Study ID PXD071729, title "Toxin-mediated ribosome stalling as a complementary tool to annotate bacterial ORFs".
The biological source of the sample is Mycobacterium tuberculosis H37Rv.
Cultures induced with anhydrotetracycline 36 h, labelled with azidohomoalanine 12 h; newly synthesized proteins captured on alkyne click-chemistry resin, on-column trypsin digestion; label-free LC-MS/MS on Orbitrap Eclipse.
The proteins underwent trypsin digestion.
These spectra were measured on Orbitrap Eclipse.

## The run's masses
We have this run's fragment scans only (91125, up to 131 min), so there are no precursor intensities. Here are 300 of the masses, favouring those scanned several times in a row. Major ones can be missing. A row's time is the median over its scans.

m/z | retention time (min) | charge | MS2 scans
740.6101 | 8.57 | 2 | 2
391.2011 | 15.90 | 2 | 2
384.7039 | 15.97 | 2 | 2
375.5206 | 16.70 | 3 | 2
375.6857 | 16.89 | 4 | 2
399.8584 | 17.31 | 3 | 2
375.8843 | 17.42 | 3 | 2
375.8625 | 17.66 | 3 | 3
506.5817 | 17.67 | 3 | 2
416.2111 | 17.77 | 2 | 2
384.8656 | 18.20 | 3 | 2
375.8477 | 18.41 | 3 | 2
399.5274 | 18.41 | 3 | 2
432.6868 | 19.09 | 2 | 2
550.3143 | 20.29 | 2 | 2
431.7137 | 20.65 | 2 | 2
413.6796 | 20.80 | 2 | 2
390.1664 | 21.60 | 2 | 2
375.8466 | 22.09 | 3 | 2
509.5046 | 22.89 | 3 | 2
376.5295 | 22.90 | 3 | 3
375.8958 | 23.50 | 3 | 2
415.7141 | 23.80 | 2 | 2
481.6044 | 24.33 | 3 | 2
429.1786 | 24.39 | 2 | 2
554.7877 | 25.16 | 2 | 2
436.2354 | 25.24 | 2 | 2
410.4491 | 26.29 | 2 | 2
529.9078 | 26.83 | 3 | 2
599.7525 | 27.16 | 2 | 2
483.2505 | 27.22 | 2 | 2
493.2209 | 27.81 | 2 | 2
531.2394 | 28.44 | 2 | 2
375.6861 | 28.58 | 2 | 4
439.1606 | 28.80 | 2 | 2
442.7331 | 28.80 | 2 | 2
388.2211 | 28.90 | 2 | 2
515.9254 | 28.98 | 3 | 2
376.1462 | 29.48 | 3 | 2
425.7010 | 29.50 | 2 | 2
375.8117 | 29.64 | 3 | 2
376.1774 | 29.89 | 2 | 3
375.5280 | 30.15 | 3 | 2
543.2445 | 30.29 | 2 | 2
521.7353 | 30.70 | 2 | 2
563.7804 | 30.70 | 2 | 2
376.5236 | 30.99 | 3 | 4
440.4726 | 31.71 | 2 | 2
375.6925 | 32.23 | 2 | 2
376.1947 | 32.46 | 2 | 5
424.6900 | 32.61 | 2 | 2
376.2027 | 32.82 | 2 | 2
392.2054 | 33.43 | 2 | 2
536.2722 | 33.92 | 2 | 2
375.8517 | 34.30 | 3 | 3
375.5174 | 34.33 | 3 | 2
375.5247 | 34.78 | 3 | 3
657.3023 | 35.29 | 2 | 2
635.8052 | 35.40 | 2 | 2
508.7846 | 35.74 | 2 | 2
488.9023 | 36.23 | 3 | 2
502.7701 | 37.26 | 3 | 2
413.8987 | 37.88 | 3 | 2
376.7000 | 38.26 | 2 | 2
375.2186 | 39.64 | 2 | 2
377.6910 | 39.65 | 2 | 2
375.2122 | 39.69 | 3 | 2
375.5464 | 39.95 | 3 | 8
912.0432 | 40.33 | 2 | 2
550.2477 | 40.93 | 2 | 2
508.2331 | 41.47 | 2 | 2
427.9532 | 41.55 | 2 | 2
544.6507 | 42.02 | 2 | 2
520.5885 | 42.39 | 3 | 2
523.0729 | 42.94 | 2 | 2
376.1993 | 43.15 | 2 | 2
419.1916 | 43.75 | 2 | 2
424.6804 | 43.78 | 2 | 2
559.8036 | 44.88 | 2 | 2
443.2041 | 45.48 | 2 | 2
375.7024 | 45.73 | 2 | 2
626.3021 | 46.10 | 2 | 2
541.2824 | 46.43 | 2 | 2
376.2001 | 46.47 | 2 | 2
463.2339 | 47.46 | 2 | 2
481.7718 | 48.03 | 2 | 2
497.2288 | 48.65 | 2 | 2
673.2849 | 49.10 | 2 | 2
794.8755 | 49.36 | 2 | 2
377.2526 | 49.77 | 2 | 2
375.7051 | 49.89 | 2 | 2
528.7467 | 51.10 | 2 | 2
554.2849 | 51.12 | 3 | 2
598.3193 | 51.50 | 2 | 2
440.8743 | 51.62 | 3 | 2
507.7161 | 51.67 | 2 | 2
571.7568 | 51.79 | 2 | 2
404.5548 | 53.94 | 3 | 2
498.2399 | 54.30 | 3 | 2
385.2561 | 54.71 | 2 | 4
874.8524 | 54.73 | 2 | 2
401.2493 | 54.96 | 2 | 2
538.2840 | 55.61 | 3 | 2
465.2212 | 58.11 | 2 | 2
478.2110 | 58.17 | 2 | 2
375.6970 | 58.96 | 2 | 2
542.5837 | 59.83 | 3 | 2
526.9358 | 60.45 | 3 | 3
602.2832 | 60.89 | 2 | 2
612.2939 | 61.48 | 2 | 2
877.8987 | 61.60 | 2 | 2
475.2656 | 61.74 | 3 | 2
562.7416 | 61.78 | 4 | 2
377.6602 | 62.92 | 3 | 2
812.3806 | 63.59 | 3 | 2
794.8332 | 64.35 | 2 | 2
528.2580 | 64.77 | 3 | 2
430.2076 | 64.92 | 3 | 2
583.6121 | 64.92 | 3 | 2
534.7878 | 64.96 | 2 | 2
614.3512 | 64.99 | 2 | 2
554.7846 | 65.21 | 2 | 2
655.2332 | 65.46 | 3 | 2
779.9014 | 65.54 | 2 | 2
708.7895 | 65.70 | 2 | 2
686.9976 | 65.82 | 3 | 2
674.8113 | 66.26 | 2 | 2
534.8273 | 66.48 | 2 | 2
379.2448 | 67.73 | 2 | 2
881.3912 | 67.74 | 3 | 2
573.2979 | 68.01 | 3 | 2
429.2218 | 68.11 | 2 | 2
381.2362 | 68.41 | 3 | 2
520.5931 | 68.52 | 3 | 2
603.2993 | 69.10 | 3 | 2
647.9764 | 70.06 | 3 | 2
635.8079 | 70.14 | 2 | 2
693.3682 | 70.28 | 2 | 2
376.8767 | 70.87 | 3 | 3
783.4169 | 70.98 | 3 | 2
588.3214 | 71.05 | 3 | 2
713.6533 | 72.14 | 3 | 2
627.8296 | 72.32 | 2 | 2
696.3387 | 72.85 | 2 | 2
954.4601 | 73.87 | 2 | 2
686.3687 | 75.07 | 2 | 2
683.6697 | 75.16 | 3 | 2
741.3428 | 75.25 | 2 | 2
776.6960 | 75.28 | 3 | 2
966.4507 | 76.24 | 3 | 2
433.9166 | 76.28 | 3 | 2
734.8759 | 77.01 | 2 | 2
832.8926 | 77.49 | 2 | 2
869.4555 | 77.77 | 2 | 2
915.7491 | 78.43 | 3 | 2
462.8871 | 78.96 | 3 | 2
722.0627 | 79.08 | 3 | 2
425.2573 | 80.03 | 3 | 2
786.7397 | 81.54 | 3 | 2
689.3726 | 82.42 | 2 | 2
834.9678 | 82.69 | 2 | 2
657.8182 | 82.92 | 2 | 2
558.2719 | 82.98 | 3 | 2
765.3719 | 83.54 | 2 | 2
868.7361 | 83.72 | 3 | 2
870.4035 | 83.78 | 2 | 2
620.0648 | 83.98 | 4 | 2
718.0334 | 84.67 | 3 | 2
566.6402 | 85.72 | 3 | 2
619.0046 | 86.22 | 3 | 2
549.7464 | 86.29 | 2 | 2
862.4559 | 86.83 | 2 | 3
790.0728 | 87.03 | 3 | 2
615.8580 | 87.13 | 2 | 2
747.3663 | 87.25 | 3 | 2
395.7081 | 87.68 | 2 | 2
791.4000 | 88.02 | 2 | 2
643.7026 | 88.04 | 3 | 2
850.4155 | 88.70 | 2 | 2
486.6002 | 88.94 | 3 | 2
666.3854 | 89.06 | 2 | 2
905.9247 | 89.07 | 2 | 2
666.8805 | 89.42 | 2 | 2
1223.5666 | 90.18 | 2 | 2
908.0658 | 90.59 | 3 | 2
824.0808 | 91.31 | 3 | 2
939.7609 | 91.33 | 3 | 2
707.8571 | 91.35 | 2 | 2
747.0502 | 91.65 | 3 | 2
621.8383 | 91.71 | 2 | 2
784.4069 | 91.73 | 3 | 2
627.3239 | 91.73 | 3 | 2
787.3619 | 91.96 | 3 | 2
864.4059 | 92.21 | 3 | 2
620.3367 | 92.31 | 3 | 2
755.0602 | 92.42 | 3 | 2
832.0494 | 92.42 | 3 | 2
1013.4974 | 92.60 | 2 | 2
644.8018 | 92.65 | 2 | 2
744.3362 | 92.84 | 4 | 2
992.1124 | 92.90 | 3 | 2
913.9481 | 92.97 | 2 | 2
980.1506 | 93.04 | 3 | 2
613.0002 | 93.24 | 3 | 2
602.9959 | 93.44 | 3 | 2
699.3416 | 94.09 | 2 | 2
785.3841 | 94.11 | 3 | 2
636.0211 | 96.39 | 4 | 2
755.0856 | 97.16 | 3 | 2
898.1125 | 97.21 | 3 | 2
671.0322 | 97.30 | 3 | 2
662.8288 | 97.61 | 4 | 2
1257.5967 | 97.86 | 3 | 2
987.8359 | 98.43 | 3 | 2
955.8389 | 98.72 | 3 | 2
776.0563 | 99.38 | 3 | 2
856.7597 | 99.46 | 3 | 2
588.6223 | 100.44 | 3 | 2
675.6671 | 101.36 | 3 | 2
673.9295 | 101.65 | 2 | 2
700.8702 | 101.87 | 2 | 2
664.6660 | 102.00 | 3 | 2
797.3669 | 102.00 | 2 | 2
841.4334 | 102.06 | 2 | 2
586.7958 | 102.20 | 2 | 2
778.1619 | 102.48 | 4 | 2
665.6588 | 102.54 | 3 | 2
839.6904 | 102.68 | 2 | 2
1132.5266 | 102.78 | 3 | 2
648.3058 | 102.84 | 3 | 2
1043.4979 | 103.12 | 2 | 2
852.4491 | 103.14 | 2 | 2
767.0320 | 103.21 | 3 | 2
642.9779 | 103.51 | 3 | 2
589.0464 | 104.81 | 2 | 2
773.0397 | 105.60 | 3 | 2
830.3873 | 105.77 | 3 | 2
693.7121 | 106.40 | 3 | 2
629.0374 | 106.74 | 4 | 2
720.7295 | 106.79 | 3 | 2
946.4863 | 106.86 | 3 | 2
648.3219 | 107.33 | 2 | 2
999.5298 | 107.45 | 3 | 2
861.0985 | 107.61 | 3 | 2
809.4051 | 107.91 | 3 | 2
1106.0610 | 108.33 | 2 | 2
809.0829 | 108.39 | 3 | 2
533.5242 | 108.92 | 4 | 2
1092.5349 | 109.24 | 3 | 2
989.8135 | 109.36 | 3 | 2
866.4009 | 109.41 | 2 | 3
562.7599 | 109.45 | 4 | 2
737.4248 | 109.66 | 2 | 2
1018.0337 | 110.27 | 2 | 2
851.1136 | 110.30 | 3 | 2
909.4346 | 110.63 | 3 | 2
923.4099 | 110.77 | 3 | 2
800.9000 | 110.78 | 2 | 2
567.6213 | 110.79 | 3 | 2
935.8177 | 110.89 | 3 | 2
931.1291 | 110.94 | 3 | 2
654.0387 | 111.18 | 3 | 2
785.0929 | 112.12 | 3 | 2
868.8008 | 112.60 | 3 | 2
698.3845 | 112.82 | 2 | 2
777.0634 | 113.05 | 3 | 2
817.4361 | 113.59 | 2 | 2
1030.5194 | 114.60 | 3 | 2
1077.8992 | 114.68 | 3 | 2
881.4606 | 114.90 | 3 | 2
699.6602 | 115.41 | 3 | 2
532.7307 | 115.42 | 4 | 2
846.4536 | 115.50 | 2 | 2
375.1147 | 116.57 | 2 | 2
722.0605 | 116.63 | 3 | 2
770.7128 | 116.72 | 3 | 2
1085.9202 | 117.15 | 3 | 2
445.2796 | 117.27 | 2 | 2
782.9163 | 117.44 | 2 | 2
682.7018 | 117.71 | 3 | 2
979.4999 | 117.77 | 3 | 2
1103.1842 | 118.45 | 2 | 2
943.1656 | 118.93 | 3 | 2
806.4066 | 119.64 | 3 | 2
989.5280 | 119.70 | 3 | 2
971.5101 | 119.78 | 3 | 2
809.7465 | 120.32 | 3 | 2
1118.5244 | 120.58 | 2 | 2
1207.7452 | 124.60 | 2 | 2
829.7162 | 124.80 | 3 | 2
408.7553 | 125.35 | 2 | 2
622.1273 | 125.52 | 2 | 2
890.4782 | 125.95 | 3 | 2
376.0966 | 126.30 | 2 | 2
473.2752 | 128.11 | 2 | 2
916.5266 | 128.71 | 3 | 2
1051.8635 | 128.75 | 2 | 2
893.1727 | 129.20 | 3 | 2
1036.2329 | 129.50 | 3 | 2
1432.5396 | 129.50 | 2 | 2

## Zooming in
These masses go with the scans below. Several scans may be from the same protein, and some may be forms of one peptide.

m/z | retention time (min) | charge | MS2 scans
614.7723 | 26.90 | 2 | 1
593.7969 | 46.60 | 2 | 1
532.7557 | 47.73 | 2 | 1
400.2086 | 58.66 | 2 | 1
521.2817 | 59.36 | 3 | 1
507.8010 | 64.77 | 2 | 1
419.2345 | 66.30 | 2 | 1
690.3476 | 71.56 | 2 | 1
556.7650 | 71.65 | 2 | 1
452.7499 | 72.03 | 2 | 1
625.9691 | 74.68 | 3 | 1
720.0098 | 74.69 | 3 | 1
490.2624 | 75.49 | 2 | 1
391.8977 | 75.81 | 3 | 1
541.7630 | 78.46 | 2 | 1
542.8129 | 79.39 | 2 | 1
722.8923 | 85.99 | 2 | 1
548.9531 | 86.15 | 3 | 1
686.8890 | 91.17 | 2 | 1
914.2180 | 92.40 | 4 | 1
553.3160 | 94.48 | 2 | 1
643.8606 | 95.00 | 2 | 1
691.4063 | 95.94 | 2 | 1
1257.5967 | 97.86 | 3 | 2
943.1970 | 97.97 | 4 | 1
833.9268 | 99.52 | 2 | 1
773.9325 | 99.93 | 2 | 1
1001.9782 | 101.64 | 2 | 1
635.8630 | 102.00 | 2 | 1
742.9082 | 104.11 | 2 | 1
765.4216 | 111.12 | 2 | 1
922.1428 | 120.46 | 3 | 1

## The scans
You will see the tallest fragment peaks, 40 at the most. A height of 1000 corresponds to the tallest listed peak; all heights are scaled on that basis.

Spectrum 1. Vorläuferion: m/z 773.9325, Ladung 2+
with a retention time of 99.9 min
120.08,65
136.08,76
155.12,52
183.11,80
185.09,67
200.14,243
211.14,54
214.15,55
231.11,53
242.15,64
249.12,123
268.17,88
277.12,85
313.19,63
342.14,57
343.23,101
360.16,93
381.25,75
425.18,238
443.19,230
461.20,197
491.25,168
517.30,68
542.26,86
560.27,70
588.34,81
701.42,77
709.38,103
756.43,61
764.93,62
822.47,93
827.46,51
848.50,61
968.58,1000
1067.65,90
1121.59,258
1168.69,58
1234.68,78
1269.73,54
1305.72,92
Call: EFTTVPAVLAEQLK as its M+1 isotope, good
From: Possible conserved transmembrane alanine and glycine rich protein (Rv2721c, I6XF52)
Marked peaks: imm F = 120.08; QL-CO internal = 214.15; QL internal = 242.15; a2 = 249.12; VPA internal = 268.17; b2 = 277.12; b3-H2O = 360.16; PAVL internal = 381.25; b4-H2O = 461.20; y4 = 517.30; b5-H2O = 560.27; y5 = 588.34; y6 = 701.42; y9 = 968.58; y10 = 1067.65; y11 = 1168.69; y12 = 1269.73

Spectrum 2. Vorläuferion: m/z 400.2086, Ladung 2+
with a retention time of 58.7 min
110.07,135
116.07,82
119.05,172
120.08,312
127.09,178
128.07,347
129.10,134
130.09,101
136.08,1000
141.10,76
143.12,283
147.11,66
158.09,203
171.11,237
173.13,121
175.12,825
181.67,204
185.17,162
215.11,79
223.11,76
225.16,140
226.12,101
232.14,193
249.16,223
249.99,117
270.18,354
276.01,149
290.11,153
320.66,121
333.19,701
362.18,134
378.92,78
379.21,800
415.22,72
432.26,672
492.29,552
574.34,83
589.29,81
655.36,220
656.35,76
Call: GSYIFGR, firm
From: 5,6-dimethylbenzimidazole synthase (bluB, A0A0U0QGN8)
Marked peaks: imm F = 120.08; imm Y = 136.08; y1-NH3 = 158.09; y1 = 175.12; y2-NH3 = 215.11; y2 = 232.14; b3-H2O = 290.11; y3-NH3 = 362.18; y3 = 379.21; y4 = 492.29; y5 = 655.36

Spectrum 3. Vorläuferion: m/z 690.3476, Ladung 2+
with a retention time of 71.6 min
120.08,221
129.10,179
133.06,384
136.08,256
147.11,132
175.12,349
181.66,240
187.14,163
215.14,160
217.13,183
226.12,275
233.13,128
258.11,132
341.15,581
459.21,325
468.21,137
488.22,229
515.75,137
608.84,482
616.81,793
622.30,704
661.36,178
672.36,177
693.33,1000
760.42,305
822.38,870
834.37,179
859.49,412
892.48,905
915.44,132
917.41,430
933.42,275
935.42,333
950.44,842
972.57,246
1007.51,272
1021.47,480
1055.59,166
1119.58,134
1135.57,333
Call: FPGADPTLTTTMK, good
From: Carbamoyl phosphate synthase large chain (carB, P9WPK3)
Marked peaks: imm F = 120.08; y1-H2O = 129.10; y1 = 147.11; a2 = 217.13; PGA internal = 226.12; PGAD internal = 341.15; b5 = 488.22; y12(2+) = 616.81; y8 = 892.48; y9 = 1007.51; y11 = 1135.57
Likely co-fragmented peptide: AEM[Oxidation]KTDAATLAQEAGNFER/3 at m/z 690.33, with y1 = 175.12; y5 = 622.30; y6 = 693.33; y7 = 822.38; b8 = 834.37; b9 = 935.42; y8 = 950.44; y9 = 1021.47

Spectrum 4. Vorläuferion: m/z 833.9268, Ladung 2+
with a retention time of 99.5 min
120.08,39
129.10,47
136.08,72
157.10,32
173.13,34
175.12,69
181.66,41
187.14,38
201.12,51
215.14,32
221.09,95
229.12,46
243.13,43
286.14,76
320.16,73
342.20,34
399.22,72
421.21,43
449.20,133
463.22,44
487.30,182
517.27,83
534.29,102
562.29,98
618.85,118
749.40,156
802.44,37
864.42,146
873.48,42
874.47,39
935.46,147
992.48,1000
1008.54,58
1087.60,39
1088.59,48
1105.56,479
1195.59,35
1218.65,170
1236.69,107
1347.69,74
Call: YGVELIGADFDAIQR, firm
From: Carbamoyl phosphate synthase large chain (carB, P9WPK3)
Marked peaks: imm F = 120.08; GV-CO internal = 129.10; imm Y = 136.08; GV internal = 157.10; y1 = 175.12; VE-CO internal = 201.12; EL-CO internal = 215.14; b2 = 221.09; VE internal = 229.12; EL internal = 243.13; GVE internal = 286.14; b3 = 320.16; VEL internal = 342.20; GVEL internal = 399.22; a4 = 421.21; b4 = 449.20; y4 = 487.30; a5 = 534.29; b5 = 562.29; y6 = 749.40; y7 = 864.42; y8 = 935.46; y9 = 992.48; y10 = 1105.56; y11 = 1218.65; y12 = 1347.69

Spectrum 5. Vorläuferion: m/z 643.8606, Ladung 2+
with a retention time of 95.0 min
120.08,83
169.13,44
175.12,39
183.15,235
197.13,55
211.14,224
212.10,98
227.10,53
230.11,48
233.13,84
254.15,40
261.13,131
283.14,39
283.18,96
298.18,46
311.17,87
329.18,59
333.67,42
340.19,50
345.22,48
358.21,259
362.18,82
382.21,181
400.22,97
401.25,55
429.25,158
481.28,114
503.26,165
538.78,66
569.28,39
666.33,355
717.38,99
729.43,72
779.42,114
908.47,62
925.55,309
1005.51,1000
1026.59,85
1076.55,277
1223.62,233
Call: M[Oxidation]ITPVGVLDLGR, good
From: PUTATIVE FLAVOPROTEIN (ERS007679_00937, A0A655HV25)
Marked peaks: y1 = 175.12; b2-CH4SO = 197.13; a2 = 233.13; b2 = 261.13; b3-CH4SO = 298.18; y3 = 345.22; b3 = 362.18; y7 = 729.43; y9 = 925.55; y10 = 1026.59
Likely co-fragmented peptide: AGTVAVPLFAPELPGHAER/3 at m/z 644.68, with b3 = 230.11; b4 = 329.18; b5 = 400.22; y5 = 569.28; y6 = 666.33; y7 = 779.42; y9 = 1005.51; y10 = 1076.55; y11 = 1223.62

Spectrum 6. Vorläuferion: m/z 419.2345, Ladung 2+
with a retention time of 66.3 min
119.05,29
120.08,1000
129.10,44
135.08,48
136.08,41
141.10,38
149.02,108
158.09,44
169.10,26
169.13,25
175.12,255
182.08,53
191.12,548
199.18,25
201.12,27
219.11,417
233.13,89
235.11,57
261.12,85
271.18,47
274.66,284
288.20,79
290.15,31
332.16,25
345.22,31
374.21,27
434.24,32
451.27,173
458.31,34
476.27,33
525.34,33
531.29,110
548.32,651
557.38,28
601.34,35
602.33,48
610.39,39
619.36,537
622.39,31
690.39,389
Call: FAAPYLR, firm
From: PUTATIVE FLAVOPROTEIN (ERS007679_00937, A0A655HV25)
Marked peaks: imm F = 120.08; imm Y = 136.08; AP-CO internal = 141.10; y1-NH3 = 158.09; AP internal = 169.10; y1 = 175.12; a2 = 191.12; b2 = 219.11; PY-CO internal = 233.13; PY internal = 261.12; y2-NH3 = 271.18; y4(2+) = 274.66; y2 = 288.20; b3 = 290.15; APY internal = 332.16; PYL internal = 374.21; y3-NH3 = 434.24; y3 = 451.27; y4-NH3 = 531.29; y4 = 548.32; y5-NH3 = 602.33; y5 = 619.36; y6 = 690.39

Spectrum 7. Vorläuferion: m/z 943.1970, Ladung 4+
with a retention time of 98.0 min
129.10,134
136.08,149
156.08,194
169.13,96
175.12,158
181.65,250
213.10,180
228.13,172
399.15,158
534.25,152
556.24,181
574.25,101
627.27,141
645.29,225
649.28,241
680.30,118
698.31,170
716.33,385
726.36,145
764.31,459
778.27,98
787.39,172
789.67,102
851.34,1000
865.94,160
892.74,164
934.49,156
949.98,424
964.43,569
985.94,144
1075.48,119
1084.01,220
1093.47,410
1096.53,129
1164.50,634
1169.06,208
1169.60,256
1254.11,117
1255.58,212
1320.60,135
Call: TGESGAAAAPSITLNDEHTM[Oxidation]PVLGLGVAELSDDETER, good
From: Aldo-keto reductase Rv2971 (Rv2971, P9WQA5)
Marked peaks: y1 = 175.12; LN internal = 228.13; y4 = 534.25; b7-H2O = 556.24; b7 = 574.25; b8-H2O = 627.27; b8 = 645.29; y5 = 649.28; b9-H2O = 698.31; b9 = 716.33; y6 = 764.31; y7 = 851.34; y8 = 964.43; b20(2+) = 985.94; b22(2+) = 1084.01; y9 = 1093.47; b13-H2O = 1096.53; y10 = 1164.50; b24(2+) = 1169.06; b26(2+) = 1254.11; y12 = 1320.60

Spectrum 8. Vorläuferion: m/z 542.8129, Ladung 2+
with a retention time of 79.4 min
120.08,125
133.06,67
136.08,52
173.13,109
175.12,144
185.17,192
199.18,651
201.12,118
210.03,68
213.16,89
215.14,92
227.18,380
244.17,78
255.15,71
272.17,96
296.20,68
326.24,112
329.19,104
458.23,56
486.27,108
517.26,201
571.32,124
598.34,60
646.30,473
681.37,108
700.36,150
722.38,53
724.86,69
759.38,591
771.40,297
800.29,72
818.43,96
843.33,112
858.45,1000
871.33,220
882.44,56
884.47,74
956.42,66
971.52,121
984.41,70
Call: LIVIEMNPR, firm
From: Carbamoyl phosphate synthase large chain (carB, P9WPK3)
Marked peaks: y1 = 175.12; IV-CO internal = 185.17; a2 = 199.18; IV internal = 213.16; b2 = 227.18; y2-NH3 = 255.15; y2 = 272.17; b3 = 326.24; y8(2+) = 486.27; y4 = 517.26; y5 = 646.30; y6 = 759.38; y7 = 858.45
Likely co-fragmented peptide: LSIAELEPGR/2 at m/z 542.80, with b2 = 201.12; y3 = 329.19; y4 = 458.23; y5 = 571.32; y6 = 700.36; y7 = 771.40; y9 = 971.52

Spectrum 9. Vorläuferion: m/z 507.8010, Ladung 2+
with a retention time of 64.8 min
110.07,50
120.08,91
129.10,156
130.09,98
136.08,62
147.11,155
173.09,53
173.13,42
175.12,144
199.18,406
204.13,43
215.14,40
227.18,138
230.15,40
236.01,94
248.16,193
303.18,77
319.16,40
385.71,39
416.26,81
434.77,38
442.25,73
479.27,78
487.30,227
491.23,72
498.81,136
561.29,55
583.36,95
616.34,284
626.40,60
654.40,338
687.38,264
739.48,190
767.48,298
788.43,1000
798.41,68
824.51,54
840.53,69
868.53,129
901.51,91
Call: LLTAEALGAR, firm
From: 5,6-dimethylbenzimidazole synthase (bluB, A0A0U0QGN8)
Marked peaks: TA internal = 173.09; y1 = 175.12; a2 = 199.18; LT internal = 215.14; b2 = 227.18; y3 = 303.18; y8-H2O(2+) = 385.71; y4 = 416.26; y9-H2O(2+) = 442.25; y5 = 487.30; y6 = 616.34; y7 = 687.38; y8 = 788.43; y9 = 901.51

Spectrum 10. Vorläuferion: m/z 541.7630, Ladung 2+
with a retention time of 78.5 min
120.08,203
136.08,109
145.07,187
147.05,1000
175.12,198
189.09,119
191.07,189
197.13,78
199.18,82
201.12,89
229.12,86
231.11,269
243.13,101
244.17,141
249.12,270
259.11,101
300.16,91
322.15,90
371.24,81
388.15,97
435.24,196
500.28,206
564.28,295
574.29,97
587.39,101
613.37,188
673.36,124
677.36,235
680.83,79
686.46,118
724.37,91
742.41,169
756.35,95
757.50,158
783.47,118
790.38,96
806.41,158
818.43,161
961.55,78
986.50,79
Call: EFELELM[Oxidation]R, firm
From: Carbamoyl phosphate synthase large chain (carB, P9WPK3)
Marked peaks: imm F = 120.08; y1 = 175.12; a2 = 249.12; b2-H2O = 259.11; y2 = 322.15; y3-CH4SO = 371.24; b3-H2O = 388.15; y3 = 435.24; y4-CH4SO = 500.28; y4 = 564.28; y5-CH4SO = 613.37; y5 = 677.36; y6-CH4SO = 742.41; y6 = 806.41

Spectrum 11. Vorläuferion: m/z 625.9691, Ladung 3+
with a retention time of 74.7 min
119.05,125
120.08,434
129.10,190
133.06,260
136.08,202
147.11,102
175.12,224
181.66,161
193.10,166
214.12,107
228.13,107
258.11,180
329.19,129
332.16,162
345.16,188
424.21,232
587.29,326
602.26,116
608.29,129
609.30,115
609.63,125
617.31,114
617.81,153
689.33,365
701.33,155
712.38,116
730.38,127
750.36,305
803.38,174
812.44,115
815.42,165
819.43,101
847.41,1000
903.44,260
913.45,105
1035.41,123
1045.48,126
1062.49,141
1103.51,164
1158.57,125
Call: AGEVNMVINTPYGNSGPR, good
From: Carbamoyl phosphate synthase large chain (carB, P9WPK3)
Marked peaks: imm Y = 136.08; y1 = 175.12; VN internal = 214.12; IN internal = 228.13; b3 = 258.11; INT internal = 329.19; VNM internal = 345.16; y8(2+) = 424.21; y6 = 587.29; b6 = 602.26; b7 = 701.33; y7 = 750.36; y8 = 847.41; y10-NH3 = 1045.48; y10 = 1062.49

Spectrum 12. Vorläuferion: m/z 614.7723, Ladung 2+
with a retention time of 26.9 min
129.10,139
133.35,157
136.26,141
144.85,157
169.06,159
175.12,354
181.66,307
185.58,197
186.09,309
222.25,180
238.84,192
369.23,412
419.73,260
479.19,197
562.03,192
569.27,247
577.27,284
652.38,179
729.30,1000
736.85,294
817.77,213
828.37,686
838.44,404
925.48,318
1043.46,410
Call: GQSQVC[Carbamidomethyl]GSSYR, firm
From: 5,6-dimethylbenzimidazole synthase (bluB, A0A0U0QGN8)
Marked peaks: b2-NH3 = 169.06; y1 = 175.12; b2 = 186.09; y5 = 569.27; y6 = 729.30; y7 = 828.37; y9 = 1043.46

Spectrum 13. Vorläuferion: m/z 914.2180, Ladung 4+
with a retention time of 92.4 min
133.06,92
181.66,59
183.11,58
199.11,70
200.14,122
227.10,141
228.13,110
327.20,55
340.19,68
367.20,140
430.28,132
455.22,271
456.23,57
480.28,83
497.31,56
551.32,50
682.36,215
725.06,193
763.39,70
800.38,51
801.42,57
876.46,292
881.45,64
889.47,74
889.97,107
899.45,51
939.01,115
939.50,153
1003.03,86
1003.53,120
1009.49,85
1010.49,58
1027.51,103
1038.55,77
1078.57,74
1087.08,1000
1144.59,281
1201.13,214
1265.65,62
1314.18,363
Call: QVVGLADSEQPELDPAQVQLRPSALSGADHDALAR, good
From: PUTATIVE FLAVOPROTEIN (ERS007679_00937, A0A655HV25)
Marked peaks: PE-CO internal = 199.11; a2 = 200.14; PE internal = 227.10; b2 = 228.13; b3 = 327.20; PEL internal = 340.19; b4-NH3 = 367.20; y4 = 430.28; PELD internal = 455.22; b5-NH3 = 480.28; b5 = 497.31; b6-NH3 = 551.32; y6 = 682.36; y21(3+) = 725.06; y22(3+) = 763.39; y25(3+) = 876.46; y17(2+) = 889.47; y17(2+) isotope = 889.97; b9 = 899.45; y18(2+) = 939.01; y18(2+) isotope = 939.50; y19(2+) = 1003.03; y19(2+) isotope = 1003.53; b10-H2O = 1009.49; b10-NH3 = 1010.49; b10 = 1027.51; y20(2+) = 1038.55; y21-NH3(2+) = 1078.57; y21(2+) = 1087.08; y22(2+) = 1144.59; y23(2+) = 1201.13; y24(2+) = 1265.65; y25(2+) = 1314.18

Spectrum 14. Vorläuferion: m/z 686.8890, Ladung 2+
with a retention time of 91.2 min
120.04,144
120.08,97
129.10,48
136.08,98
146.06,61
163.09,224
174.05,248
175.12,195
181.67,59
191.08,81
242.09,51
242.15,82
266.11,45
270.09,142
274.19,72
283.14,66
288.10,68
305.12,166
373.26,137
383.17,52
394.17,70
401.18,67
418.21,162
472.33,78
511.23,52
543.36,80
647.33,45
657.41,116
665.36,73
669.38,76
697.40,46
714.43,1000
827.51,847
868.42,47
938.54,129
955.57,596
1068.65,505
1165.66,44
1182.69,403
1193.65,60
Call: W[Trp->Kynurenin]NLQLGNAVVVR, good
From: Aldo-keto reductase Rv2971 (Rv2971, P9WQA5)
Marked peaks: a1 = 163.09; y1 = 175.12; LQ internal = 242.15; y2 = 274.19; b2-NH3 = 288.10; b2 = 305.12; y3 = 373.26; b3-NH3 = 401.18; b3 = 418.21; y4 = 472.33; y5 = 543.36; y6 = 657.41; y7-NH3 = 697.40; y7 = 714.43; y8 = 827.51; y9-NH3 = 938.54; y9 = 955.57; y10 = 1068.65; y11 = 1182.69

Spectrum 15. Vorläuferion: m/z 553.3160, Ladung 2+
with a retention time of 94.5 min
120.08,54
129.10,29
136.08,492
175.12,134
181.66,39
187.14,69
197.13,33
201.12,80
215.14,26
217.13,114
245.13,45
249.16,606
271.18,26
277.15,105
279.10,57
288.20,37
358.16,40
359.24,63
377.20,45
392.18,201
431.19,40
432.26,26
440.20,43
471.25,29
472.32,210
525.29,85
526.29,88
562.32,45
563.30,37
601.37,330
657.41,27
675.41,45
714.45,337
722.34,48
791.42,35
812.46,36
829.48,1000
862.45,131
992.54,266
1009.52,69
Call: LYDIELALR, firm
From: Carbamoyl phosphate synthase large chain (carB, P9WPK3)
Marked peaks: imm Y = 136.08; y1 = 175.12; a2 = 249.16; y2-NH3 = 271.18; b2 = 277.15; YD internal = 279.10; y2 = 288.20; DIE internal = 358.16; y3 = 359.24; b3 = 392.18; DIEL internal = 471.25; y4 = 472.32; y5 = 601.37; y6 = 714.45; y7 = 829.48; y8 = 992.54

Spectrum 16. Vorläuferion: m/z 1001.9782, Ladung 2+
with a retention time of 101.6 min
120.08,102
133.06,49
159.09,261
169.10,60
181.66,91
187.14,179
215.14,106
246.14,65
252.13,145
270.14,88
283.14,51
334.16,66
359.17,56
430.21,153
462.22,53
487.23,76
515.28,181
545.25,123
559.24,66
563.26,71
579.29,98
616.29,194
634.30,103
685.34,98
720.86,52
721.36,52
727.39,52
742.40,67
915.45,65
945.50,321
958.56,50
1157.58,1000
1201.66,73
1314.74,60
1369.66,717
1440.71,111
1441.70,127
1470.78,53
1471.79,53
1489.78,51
Call: AGFWTAPDPDGGIEEALTR, good
From: Carbamoyl phosphate synthase large chain (carB, P9WPK3)
Marked peaks: imm F = 120.08; imm W = 159.09; AP internal = 169.10; LT-CO internal = 187.14; LT internal = 215.14; TAP-H2O internal = 252.13; TAP internal = 270.14; FW internal = 334.16; WTA internal = 359.17; b4 = 462.22; b5-H2O = 545.25; b5 = 563.26; y11(2+) = 579.29; b6-H2O = 616.29; b6 = 634.30; y13(2+) = 685.34; y14(2+) = 720.86; y14(2+) isotope = 721.36; y9 = 945.50; y11 = 1157.58; y13 = 1369.66; y14 = 1440.71; y14 isotope = 1441.70

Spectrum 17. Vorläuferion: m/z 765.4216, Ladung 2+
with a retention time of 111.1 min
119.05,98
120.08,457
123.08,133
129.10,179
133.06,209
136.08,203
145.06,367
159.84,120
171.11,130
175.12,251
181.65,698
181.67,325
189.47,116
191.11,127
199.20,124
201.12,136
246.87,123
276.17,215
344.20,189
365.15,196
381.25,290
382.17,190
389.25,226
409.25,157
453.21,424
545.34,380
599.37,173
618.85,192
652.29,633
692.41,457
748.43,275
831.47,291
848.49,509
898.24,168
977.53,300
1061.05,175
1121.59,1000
Call: [Gln->pyro-Glu]-QLAIGSEGVFGVITR, firm
From: PUTATIVE FLAVOPROTEIN (ERS007679_00937, A0A655HV25)
Marked peaks: imm F = 120.08; IG internal = 171.11; y1 = 175.12; y2 = 276.17; a4 = 381.25; y3 = 389.25; b4 = 409.25; y5 = 545.34; y6 = 692.41; y8-NH3 = 831.47; y8 = 848.49; y9 = 977.53; y11 = 1121.59

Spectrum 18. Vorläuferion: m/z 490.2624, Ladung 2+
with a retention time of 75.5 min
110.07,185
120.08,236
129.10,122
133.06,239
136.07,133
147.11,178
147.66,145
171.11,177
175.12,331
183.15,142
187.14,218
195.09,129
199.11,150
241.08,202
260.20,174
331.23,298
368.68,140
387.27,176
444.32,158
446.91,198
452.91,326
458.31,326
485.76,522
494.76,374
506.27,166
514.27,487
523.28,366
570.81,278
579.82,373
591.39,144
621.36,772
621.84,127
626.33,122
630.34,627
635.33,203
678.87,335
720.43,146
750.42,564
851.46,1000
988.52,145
Call: EEEFLALK as its M+1 isotope, good
From: 5,6-dimethylbenzimidazole synthase (bluB, A0A0U0QGN8)
Marked peaks: imm F = 120.08; y1-H2O = 129.10; y1 = 147.11; b2-H2O = 241.08; y2 = 260.20; y3 = 331.23; y4 = 444.32; y5 = 591.39; y6 = 720.43

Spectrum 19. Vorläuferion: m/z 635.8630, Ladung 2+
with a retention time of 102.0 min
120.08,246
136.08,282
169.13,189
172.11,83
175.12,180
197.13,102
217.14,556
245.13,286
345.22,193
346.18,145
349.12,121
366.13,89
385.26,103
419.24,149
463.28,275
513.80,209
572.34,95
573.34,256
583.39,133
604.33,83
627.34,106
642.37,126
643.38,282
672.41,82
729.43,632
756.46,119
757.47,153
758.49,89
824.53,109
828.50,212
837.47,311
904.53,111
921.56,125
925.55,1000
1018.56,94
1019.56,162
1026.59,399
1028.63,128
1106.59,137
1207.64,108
Against scan 5, the neutral mass is about 16.00 Da lighter. Recurring here: that scan's y1, y3, y7, y9 and y10. Shifted by that mass: that scan's b2 to 245.13, b3 to 346.18.
Call: MITPVGVLDLGR, firm
From: PUTATIVE FLAVOPROTEIN (ERS007679_00937, A0A655HV25)
Marked peaks: PV-CO internal = 169.13; y1 = 175.12; PV internal = 197.13; a2 = 217.14; b2 = 245.13; y3 = 345.22; b3 = 346.18; y9(2+) = 463.28; y10(2+) = 513.80; y5 = 573.34; y6 = 672.41; y7 = 729.43; y8 = 828.50; y9 = 925.55; y10 = 1026.59
Likely co-fragmented peptide: FSTNTFPSWPLAHPFR/3 at m/z 635.65, with y3 = 419.24; y5 = 627.34; y7 = 837.47; y10 = 1207.64

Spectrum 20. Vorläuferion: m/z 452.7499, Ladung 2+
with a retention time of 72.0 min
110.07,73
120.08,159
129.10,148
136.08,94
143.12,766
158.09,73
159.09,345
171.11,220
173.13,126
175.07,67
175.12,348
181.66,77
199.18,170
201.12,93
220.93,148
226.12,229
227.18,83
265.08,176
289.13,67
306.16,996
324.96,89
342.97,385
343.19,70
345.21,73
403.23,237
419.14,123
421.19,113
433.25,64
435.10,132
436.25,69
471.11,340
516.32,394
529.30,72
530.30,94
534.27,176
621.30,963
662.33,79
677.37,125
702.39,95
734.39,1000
Call: AVISLDMR, firm
From: PUTATIVE FLAVOPROTEIN (ERS007679_00937, A0A655HV25)
Marked peaks: a2 = 143.12; y1-NH3 = 158.09; b2 = 171.11; IS-CO internal = 173.13; y1 = 175.12; IS internal = 201.12; y2-NH3 = 289.13; y2 = 306.16; y3 = 421.19; y4 = 534.27; y5 = 621.30; y6 = 734.39

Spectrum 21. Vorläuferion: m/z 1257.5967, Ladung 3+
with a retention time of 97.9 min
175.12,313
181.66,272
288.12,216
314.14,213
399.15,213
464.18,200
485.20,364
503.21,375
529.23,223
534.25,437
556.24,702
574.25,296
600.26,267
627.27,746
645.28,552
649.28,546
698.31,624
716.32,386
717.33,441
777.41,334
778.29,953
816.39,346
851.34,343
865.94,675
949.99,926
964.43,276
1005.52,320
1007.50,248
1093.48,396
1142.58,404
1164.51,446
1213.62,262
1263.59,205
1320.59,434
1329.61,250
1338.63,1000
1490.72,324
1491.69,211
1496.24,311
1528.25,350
Call: TGESGAAAAPSITLNDEHTM[Oxidation]PVLGLGVAELSDDETER as its M+1 isotope, good
From: Aldo-keto reductase Rv2971 (Rv2971, P9WQA5)
Marked peaks: y1 = 175.12; b3 = 288.12; b6-H2O = 485.20; b6 = 503.21; y4 = 534.25; b7-H2O = 556.24; b7 = 574.25; b8-H2O = 627.27; b8 = 645.28; y5 = 649.28; b9-H2O = 698.31; b9 = 716.32; b9 isotope = 717.33; y7 = 851.34; y8 = 964.43; y9 = 1093.48; y10 = 1164.51; y11 = 1263.59; y12 = 1320.59; y14 = 1490.72

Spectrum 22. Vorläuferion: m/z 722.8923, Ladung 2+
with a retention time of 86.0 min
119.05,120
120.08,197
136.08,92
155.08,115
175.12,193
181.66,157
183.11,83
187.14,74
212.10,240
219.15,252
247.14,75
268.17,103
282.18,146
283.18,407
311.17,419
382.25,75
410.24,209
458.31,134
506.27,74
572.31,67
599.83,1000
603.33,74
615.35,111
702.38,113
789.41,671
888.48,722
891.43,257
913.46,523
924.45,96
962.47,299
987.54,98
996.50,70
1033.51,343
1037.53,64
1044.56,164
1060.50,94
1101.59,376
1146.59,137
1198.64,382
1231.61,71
Call: FVPGGVVSEDVLAR, firm
From: 5,6-dimethylbenzimidazole synthase (bluB, A0A0U0QGN8)
Marked peaks: imm F = 120.08; PG internal = 155.08; y1 = 175.12; PGG internal = 212.10; a2 = 219.15; b2 = 247.14; VPGG internal = 311.17; PGGVV internal = 410.24; y4 = 458.31; y12(2+) = 599.83; y6 = 702.38; y7 = 789.41; y8 = 888.48; y9 = 987.54; y10 = 1044.56; y11 = 1101.59; y12 = 1198.64
Likely co-fragmented peptide: VTVIAAGFDVSGPGR/2 at m/z 723.39, with y6 = 572.31; y9 = 891.43; y10 = 962.47; y11 = 1033.51; y12 = 1146.59

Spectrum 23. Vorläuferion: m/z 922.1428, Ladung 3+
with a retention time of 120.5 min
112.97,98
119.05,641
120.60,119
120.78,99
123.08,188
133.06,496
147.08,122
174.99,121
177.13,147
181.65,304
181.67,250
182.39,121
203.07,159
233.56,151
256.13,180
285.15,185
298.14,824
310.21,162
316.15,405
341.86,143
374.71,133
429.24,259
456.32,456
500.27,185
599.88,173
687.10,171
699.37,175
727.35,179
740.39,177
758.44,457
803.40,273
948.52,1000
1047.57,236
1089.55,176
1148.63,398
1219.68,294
Call: DSLLAAGALC[Carbamidomethyl]ETLETATVW[Trp->Kynurenin]SNTPVLK, tentative
From: PUTATIVE FLAVOPROTEIN (ERS007679_00937, A0A655HV25), if the peptide is right
Marked peaks: b2 = 203.07; b3-H2O = 298.14; b3 = 316.15; b4 = 429.24; y4 = 456.32; b5 = 500.27; b8 = 699.37; y7 = 758.44; y8 = 948.52; y10 = 1148.63; y11 = 1219.68

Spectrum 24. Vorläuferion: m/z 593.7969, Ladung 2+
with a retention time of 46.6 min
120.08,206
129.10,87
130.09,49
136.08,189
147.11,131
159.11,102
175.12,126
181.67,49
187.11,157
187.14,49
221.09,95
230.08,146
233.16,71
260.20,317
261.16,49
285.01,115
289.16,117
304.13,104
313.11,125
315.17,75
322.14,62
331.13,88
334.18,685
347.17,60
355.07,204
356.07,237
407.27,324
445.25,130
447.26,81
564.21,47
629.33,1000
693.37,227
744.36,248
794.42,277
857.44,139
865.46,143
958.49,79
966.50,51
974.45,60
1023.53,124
Call: YGTATTFAQAR, firm
From: Carbamoyl phosphate synthase large chain (carB, P9WPK3)
Marked peaks: imm F = 120.08; imm Y = 136.08; y1 = 175.12; b3-H2O = 304.13; b3 = 322.14; FAQ internal = 347.17; y4 = 445.25; y6 = 693.37; y7 = 794.42; y8 = 865.46; y9 = 966.50; y10 = 1023.53
Likely co-fragmented peptide: DNTLDPEVER/2 at m/z 594.28, with b2 = 230.08; b3 = 331.13; y5 = 629.33; y6 = 744.36; y7 = 857.44; y8 = 958.49

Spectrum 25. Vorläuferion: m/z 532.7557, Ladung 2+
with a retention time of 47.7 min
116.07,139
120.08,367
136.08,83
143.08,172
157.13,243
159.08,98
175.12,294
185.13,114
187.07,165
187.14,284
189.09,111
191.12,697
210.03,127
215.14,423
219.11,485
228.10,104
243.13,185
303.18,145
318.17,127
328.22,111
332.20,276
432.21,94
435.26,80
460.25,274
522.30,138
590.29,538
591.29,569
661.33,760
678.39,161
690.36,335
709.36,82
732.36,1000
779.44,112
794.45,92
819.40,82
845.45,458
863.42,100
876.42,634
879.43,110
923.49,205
Call: STGEVMGIDR, firm
From: Carbamoyl phosphate synthase large chain (carB, P9WPK3)
Marked peaks: y1 = 175.12; b2 = 189.09; b3-H2O = 228.10; y4 = 460.25; y5 = 591.29; y6 = 690.36; y7 = 819.40; y8 = 876.42
Likely co-fragmented peptide: AFLAAGTEQR/2 at m/z 532.28, with b2 = 219.11; y2 = 303.18; b3 = 332.20; y5 = 590.29; y6 = 661.33; y7 = 732.36; y8 = 845.45

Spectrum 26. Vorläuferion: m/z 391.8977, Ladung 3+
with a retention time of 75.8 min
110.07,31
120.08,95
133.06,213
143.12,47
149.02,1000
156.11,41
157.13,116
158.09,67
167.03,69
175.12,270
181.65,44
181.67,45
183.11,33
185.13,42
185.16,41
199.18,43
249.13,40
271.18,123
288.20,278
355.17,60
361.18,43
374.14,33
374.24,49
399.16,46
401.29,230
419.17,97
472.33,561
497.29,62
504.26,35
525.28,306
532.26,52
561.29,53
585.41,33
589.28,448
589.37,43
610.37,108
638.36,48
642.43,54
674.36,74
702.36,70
Call: M[Oxidation]RDLGIAILR, firm
From: Carbamoyl phosphate synthase large chain (carB, P9WPK3)
Marked peaks: IA-CO internal = 157.13; y1-NH3 = 158.09; y1 = 175.12; IA internal = 185.13; y2-NH3 = 271.18; y2 = 288.20; b3-CH4SO = 355.17; y3 = 401.29; b3 = 419.17; y4 = 472.33; a4 = 504.26; b5-CH4SO = 525.28; b4 = 532.26; a5 = 561.29; y5 = 585.41; b5 = 589.28; b6-CH4SO = 638.36; y6 = 642.43; a6 = 674.36; b6 = 702.36

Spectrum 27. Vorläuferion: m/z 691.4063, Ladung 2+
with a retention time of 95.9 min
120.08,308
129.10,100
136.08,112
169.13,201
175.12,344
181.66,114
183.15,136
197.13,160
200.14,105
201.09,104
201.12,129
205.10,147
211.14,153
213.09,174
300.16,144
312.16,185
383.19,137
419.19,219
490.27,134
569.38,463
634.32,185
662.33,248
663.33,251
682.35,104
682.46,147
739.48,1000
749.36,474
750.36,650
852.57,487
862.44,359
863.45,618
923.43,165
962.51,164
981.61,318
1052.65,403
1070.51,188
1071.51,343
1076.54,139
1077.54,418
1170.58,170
Call: ETVAELGLPVVVR, firm
From: Carbamoyl phosphate synthase large chain (carB, P9WPK3)
Marked peaks: y1 = 175.12; b2-H2O = 213.09; VAE internal = 300.16; b3-H2O = 312.16; b4-H2O = 383.19; y5 = 569.38; b7-H2O = 682.35; y6 = 682.46; y7 = 739.48; y8 = 852.57; y9 = 981.61; y10 = 1052.65

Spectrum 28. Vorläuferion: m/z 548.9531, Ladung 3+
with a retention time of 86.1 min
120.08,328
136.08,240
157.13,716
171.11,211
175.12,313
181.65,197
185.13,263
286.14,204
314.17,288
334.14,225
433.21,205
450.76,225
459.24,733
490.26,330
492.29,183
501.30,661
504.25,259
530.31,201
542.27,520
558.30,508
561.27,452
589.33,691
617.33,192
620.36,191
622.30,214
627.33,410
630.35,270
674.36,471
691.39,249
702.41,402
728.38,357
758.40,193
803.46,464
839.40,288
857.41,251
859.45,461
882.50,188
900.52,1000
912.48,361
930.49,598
Call: RADGAAIDSLLGPEMK as its M+1 isotope, good
From: Carbamoyl phosphate synthase large chain (carB, P9WPK3)
Marked peaks: y4 = 504.25; b6 = 542.27; y5 = 561.27; y6 = 674.36; b9-H2O = 839.40; b9 = 857.41

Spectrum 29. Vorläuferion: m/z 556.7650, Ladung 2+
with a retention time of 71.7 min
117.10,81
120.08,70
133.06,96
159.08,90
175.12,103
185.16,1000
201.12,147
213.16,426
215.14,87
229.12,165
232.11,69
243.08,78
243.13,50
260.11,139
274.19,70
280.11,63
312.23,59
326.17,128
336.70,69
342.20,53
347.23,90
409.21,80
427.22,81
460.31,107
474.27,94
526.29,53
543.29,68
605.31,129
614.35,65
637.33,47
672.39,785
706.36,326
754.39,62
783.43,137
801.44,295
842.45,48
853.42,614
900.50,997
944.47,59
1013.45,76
Call: VC[Carbamidomethyl]FTMAEVR, firm
From: Carbamoyl phosphate synthase large chain (carB, P9WPK3)
Marked peaks: imm F = 120.08; y1 = 175.12; a2 = 232.11; b2 = 260.11; y2 = 274.19; y7(2+) = 427.22; y4 = 474.27; y5 = 605.31; y6 = 706.36; y7 = 853.42; y8 = 1013.45
Likely co-fragmented peptide: VIVEPDLTVK/2 at m/z 556.83, with b2 = 213.16; b3 = 312.23; y3 = 347.23; y4 = 460.31; y6 = 672.39; y7 = 801.44; y8 = 900.50

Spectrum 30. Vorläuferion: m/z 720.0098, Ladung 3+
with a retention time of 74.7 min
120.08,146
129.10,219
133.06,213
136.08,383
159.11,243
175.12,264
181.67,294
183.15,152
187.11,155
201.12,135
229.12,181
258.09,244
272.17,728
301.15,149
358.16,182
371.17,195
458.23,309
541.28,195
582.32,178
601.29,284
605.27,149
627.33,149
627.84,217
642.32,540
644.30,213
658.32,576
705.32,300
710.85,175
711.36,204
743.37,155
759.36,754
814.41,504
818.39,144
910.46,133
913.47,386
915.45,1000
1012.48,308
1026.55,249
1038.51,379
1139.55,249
Call: IDEVSGEAELEAGVTGPEAER, good
From: PUTATIVE FLAVOPROTEIN (ERS007679_00937, A0A655HV25)
Marked peaks: y1 = 175.12; a2 = 201.12; b2 = 229.12; y5(2+) = 301.15; b3 = 358.16; y9(2+) = 458.23; y6 = 658.32; y7 = 759.36; y9 = 915.45

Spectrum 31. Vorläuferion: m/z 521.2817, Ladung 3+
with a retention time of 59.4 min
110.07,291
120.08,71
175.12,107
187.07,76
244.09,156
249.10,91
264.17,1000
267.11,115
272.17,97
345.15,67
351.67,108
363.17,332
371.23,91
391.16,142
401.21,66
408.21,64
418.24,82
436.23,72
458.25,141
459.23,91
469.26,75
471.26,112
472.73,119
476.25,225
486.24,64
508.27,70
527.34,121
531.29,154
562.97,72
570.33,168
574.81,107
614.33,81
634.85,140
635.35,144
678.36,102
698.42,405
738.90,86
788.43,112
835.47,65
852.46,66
Call: ATQLSPEHPVLVDR, good
From: Carbamoyl phosphate synthase large chain (carB, P9WPK3)
Marked peaks: imm H = 110.07; y1 = 175.12; y7(2+) = 418.24; b9-NH3(2+) = 472.73; y9(2+) = 531.29; y10(2+) = 574.81; y6 = 698.42; y7 = 835.47

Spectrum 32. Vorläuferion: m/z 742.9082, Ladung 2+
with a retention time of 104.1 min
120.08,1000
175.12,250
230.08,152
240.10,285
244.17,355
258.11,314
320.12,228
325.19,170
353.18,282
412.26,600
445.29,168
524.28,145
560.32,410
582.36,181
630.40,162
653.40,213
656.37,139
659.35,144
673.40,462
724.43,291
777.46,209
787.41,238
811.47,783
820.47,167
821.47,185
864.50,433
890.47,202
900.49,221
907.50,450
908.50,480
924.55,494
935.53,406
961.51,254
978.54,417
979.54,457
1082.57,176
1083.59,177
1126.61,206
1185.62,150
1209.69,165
Call: GAFGDLLSAAGLPAPK, firm
From: Carbamoyl phosphate synthase large chain (carB, P9WPK3)
Marked peaks: imm F = 120.08; y2 = 244.17; FGD internal = 320.12; y4 = 412.26; y6 = 582.36; y7 = 653.40; y8 = 724.43; y9 = 811.47; y10 = 924.55; y13 = 1209.69

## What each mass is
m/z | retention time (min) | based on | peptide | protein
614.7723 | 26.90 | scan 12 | GQSQVC[Carbamidomethyl]GSSYR | bluB
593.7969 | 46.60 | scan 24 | YGTATTFAQAR | carB
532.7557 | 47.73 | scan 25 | STGEVMGIDR | carB
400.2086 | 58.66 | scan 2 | GSYIFGR | bluB
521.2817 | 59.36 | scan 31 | ATQLSPEHPVLVDR | carB
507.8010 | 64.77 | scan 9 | LLTAEALGAR | bluB
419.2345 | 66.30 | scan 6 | FAAPYLR | PUTATIVE FLAVOPROTEIN (A0A655HV25)
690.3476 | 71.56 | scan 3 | FPGADPTLTTTMK | carB
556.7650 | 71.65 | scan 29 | VC[Carbamidomethyl]FTMAEVR | carB
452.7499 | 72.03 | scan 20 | AVISLDMR | PUTATIVE FLAVOPROTEIN (A0A655HV25)
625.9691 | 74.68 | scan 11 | AGEVNMVINTPYGNSGPR | carB
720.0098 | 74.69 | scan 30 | IDEVSGEAELEAGVTGPEAER | PUTATIVE FLAVOPROTEIN (A0A655HV25)
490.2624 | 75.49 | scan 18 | EEEFLALK as its M+1 isotope | bluB
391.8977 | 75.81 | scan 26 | M[Oxidation]RDLGIAILR | carB
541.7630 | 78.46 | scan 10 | EFELELM[Oxidation]R | carB
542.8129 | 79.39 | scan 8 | LIVIEMNPR | carB
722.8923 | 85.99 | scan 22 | FVPGGVVSEDVLAR | bluB
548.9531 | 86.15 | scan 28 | RADGAAIDSLLGPEMK as its M+1 isotope | carB
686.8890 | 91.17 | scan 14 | W[Trp->Kynurenin]NLQLGNAVVVR | Rv2971
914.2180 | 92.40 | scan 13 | QVVGLADSEQPELDPAQVQLRPSALSGADHDALAR | PUTATIVE FLAVOPROTEIN (A0A655HV25)
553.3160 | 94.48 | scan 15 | LYDIELALR | carB
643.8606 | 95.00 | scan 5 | M[Oxidation]ITPVGVLDLGR | PUTATIVE FLAVOPROTEIN (A0A655HV25)
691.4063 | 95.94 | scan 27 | ETVAELGLPVVVR | carB
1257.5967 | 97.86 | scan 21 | TGESGAAAAPSITLNDEHTM[Oxidation]PVLGLGVAELSDDETER as its M+1 isotope | Rv2971
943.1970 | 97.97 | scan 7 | TGESGAAAAPSITLNDEHTM[Oxidation]PVLGLGVAELSDDETER | Rv2971
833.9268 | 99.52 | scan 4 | YGVELIGADFDAIQR | carB
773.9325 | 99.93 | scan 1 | EFTTVPAVLAEQLK as its M+1 isotope | Possible conserved transmembrane alanine and glycine rich protein (I6XF52)
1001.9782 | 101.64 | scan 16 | AGFWTAPDPDGGIEEALTR | carB
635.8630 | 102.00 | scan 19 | MITPVGVLDLGR | PUTATIVE FLAVOPROTEIN (A0A655HV25)
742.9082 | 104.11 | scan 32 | GAFGDLLSAAGLPAPK | carB
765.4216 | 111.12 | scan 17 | [Gln->pyro-Glu]-QLAIGSEGVFGVITR | PUTATIVE FLAVOPROTEIN (A0A655HV25)
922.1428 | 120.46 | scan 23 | DSLLAAGALC[Carbamidomethyl]ETLETATVW[Trp->Kynurenin]SNTPVLK (only a guess) | PUTATIVE FLAVOPROTEIN (A0A655HV25), if the peptide is right

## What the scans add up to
- Scans 2, 9, 12, 18 and 22: 5 peptides of 5,6-dimethylbenzimidazole synthase (bluB, A0A0U0QGN8). These scans cover residues 2-12, 41-54, 94-111 and 131-137 of its 241 residues.
- Scans 3, 4, 8, 10, 11, 15, 16, 24, 25, 26, 27, 28, 29, 31 and 32: 15 peptides of Carbamoyl phosphate synthase large chain (carB, P9WPK3). These scans cover residues 116-130, 153-174, 220-227, 269-278, 300-308, 371-383, 411-429, 438-446, 690-716, 755-768, 926-951 and 1042-1059 of its 1115 residues.
- Scans 5, 6, 13, 17, 19, 20 and 30: 6 peptides of PUTATIVE FLAVOPROTEIN (ERS007679_00937, A0A655HV25). These scans cover residues 25-59, 148-155, 163-183, 232-243, 255-269 and 383-389 of its 529 residues. Scan 23 may belong here too.
- Scans 7, 14 and 21: 2 peptides of Aldo-keto reductase Rv2971 (Rv2971, P9WQA5). These scans cover residues 2-38 and 226-237 of its 282 residues.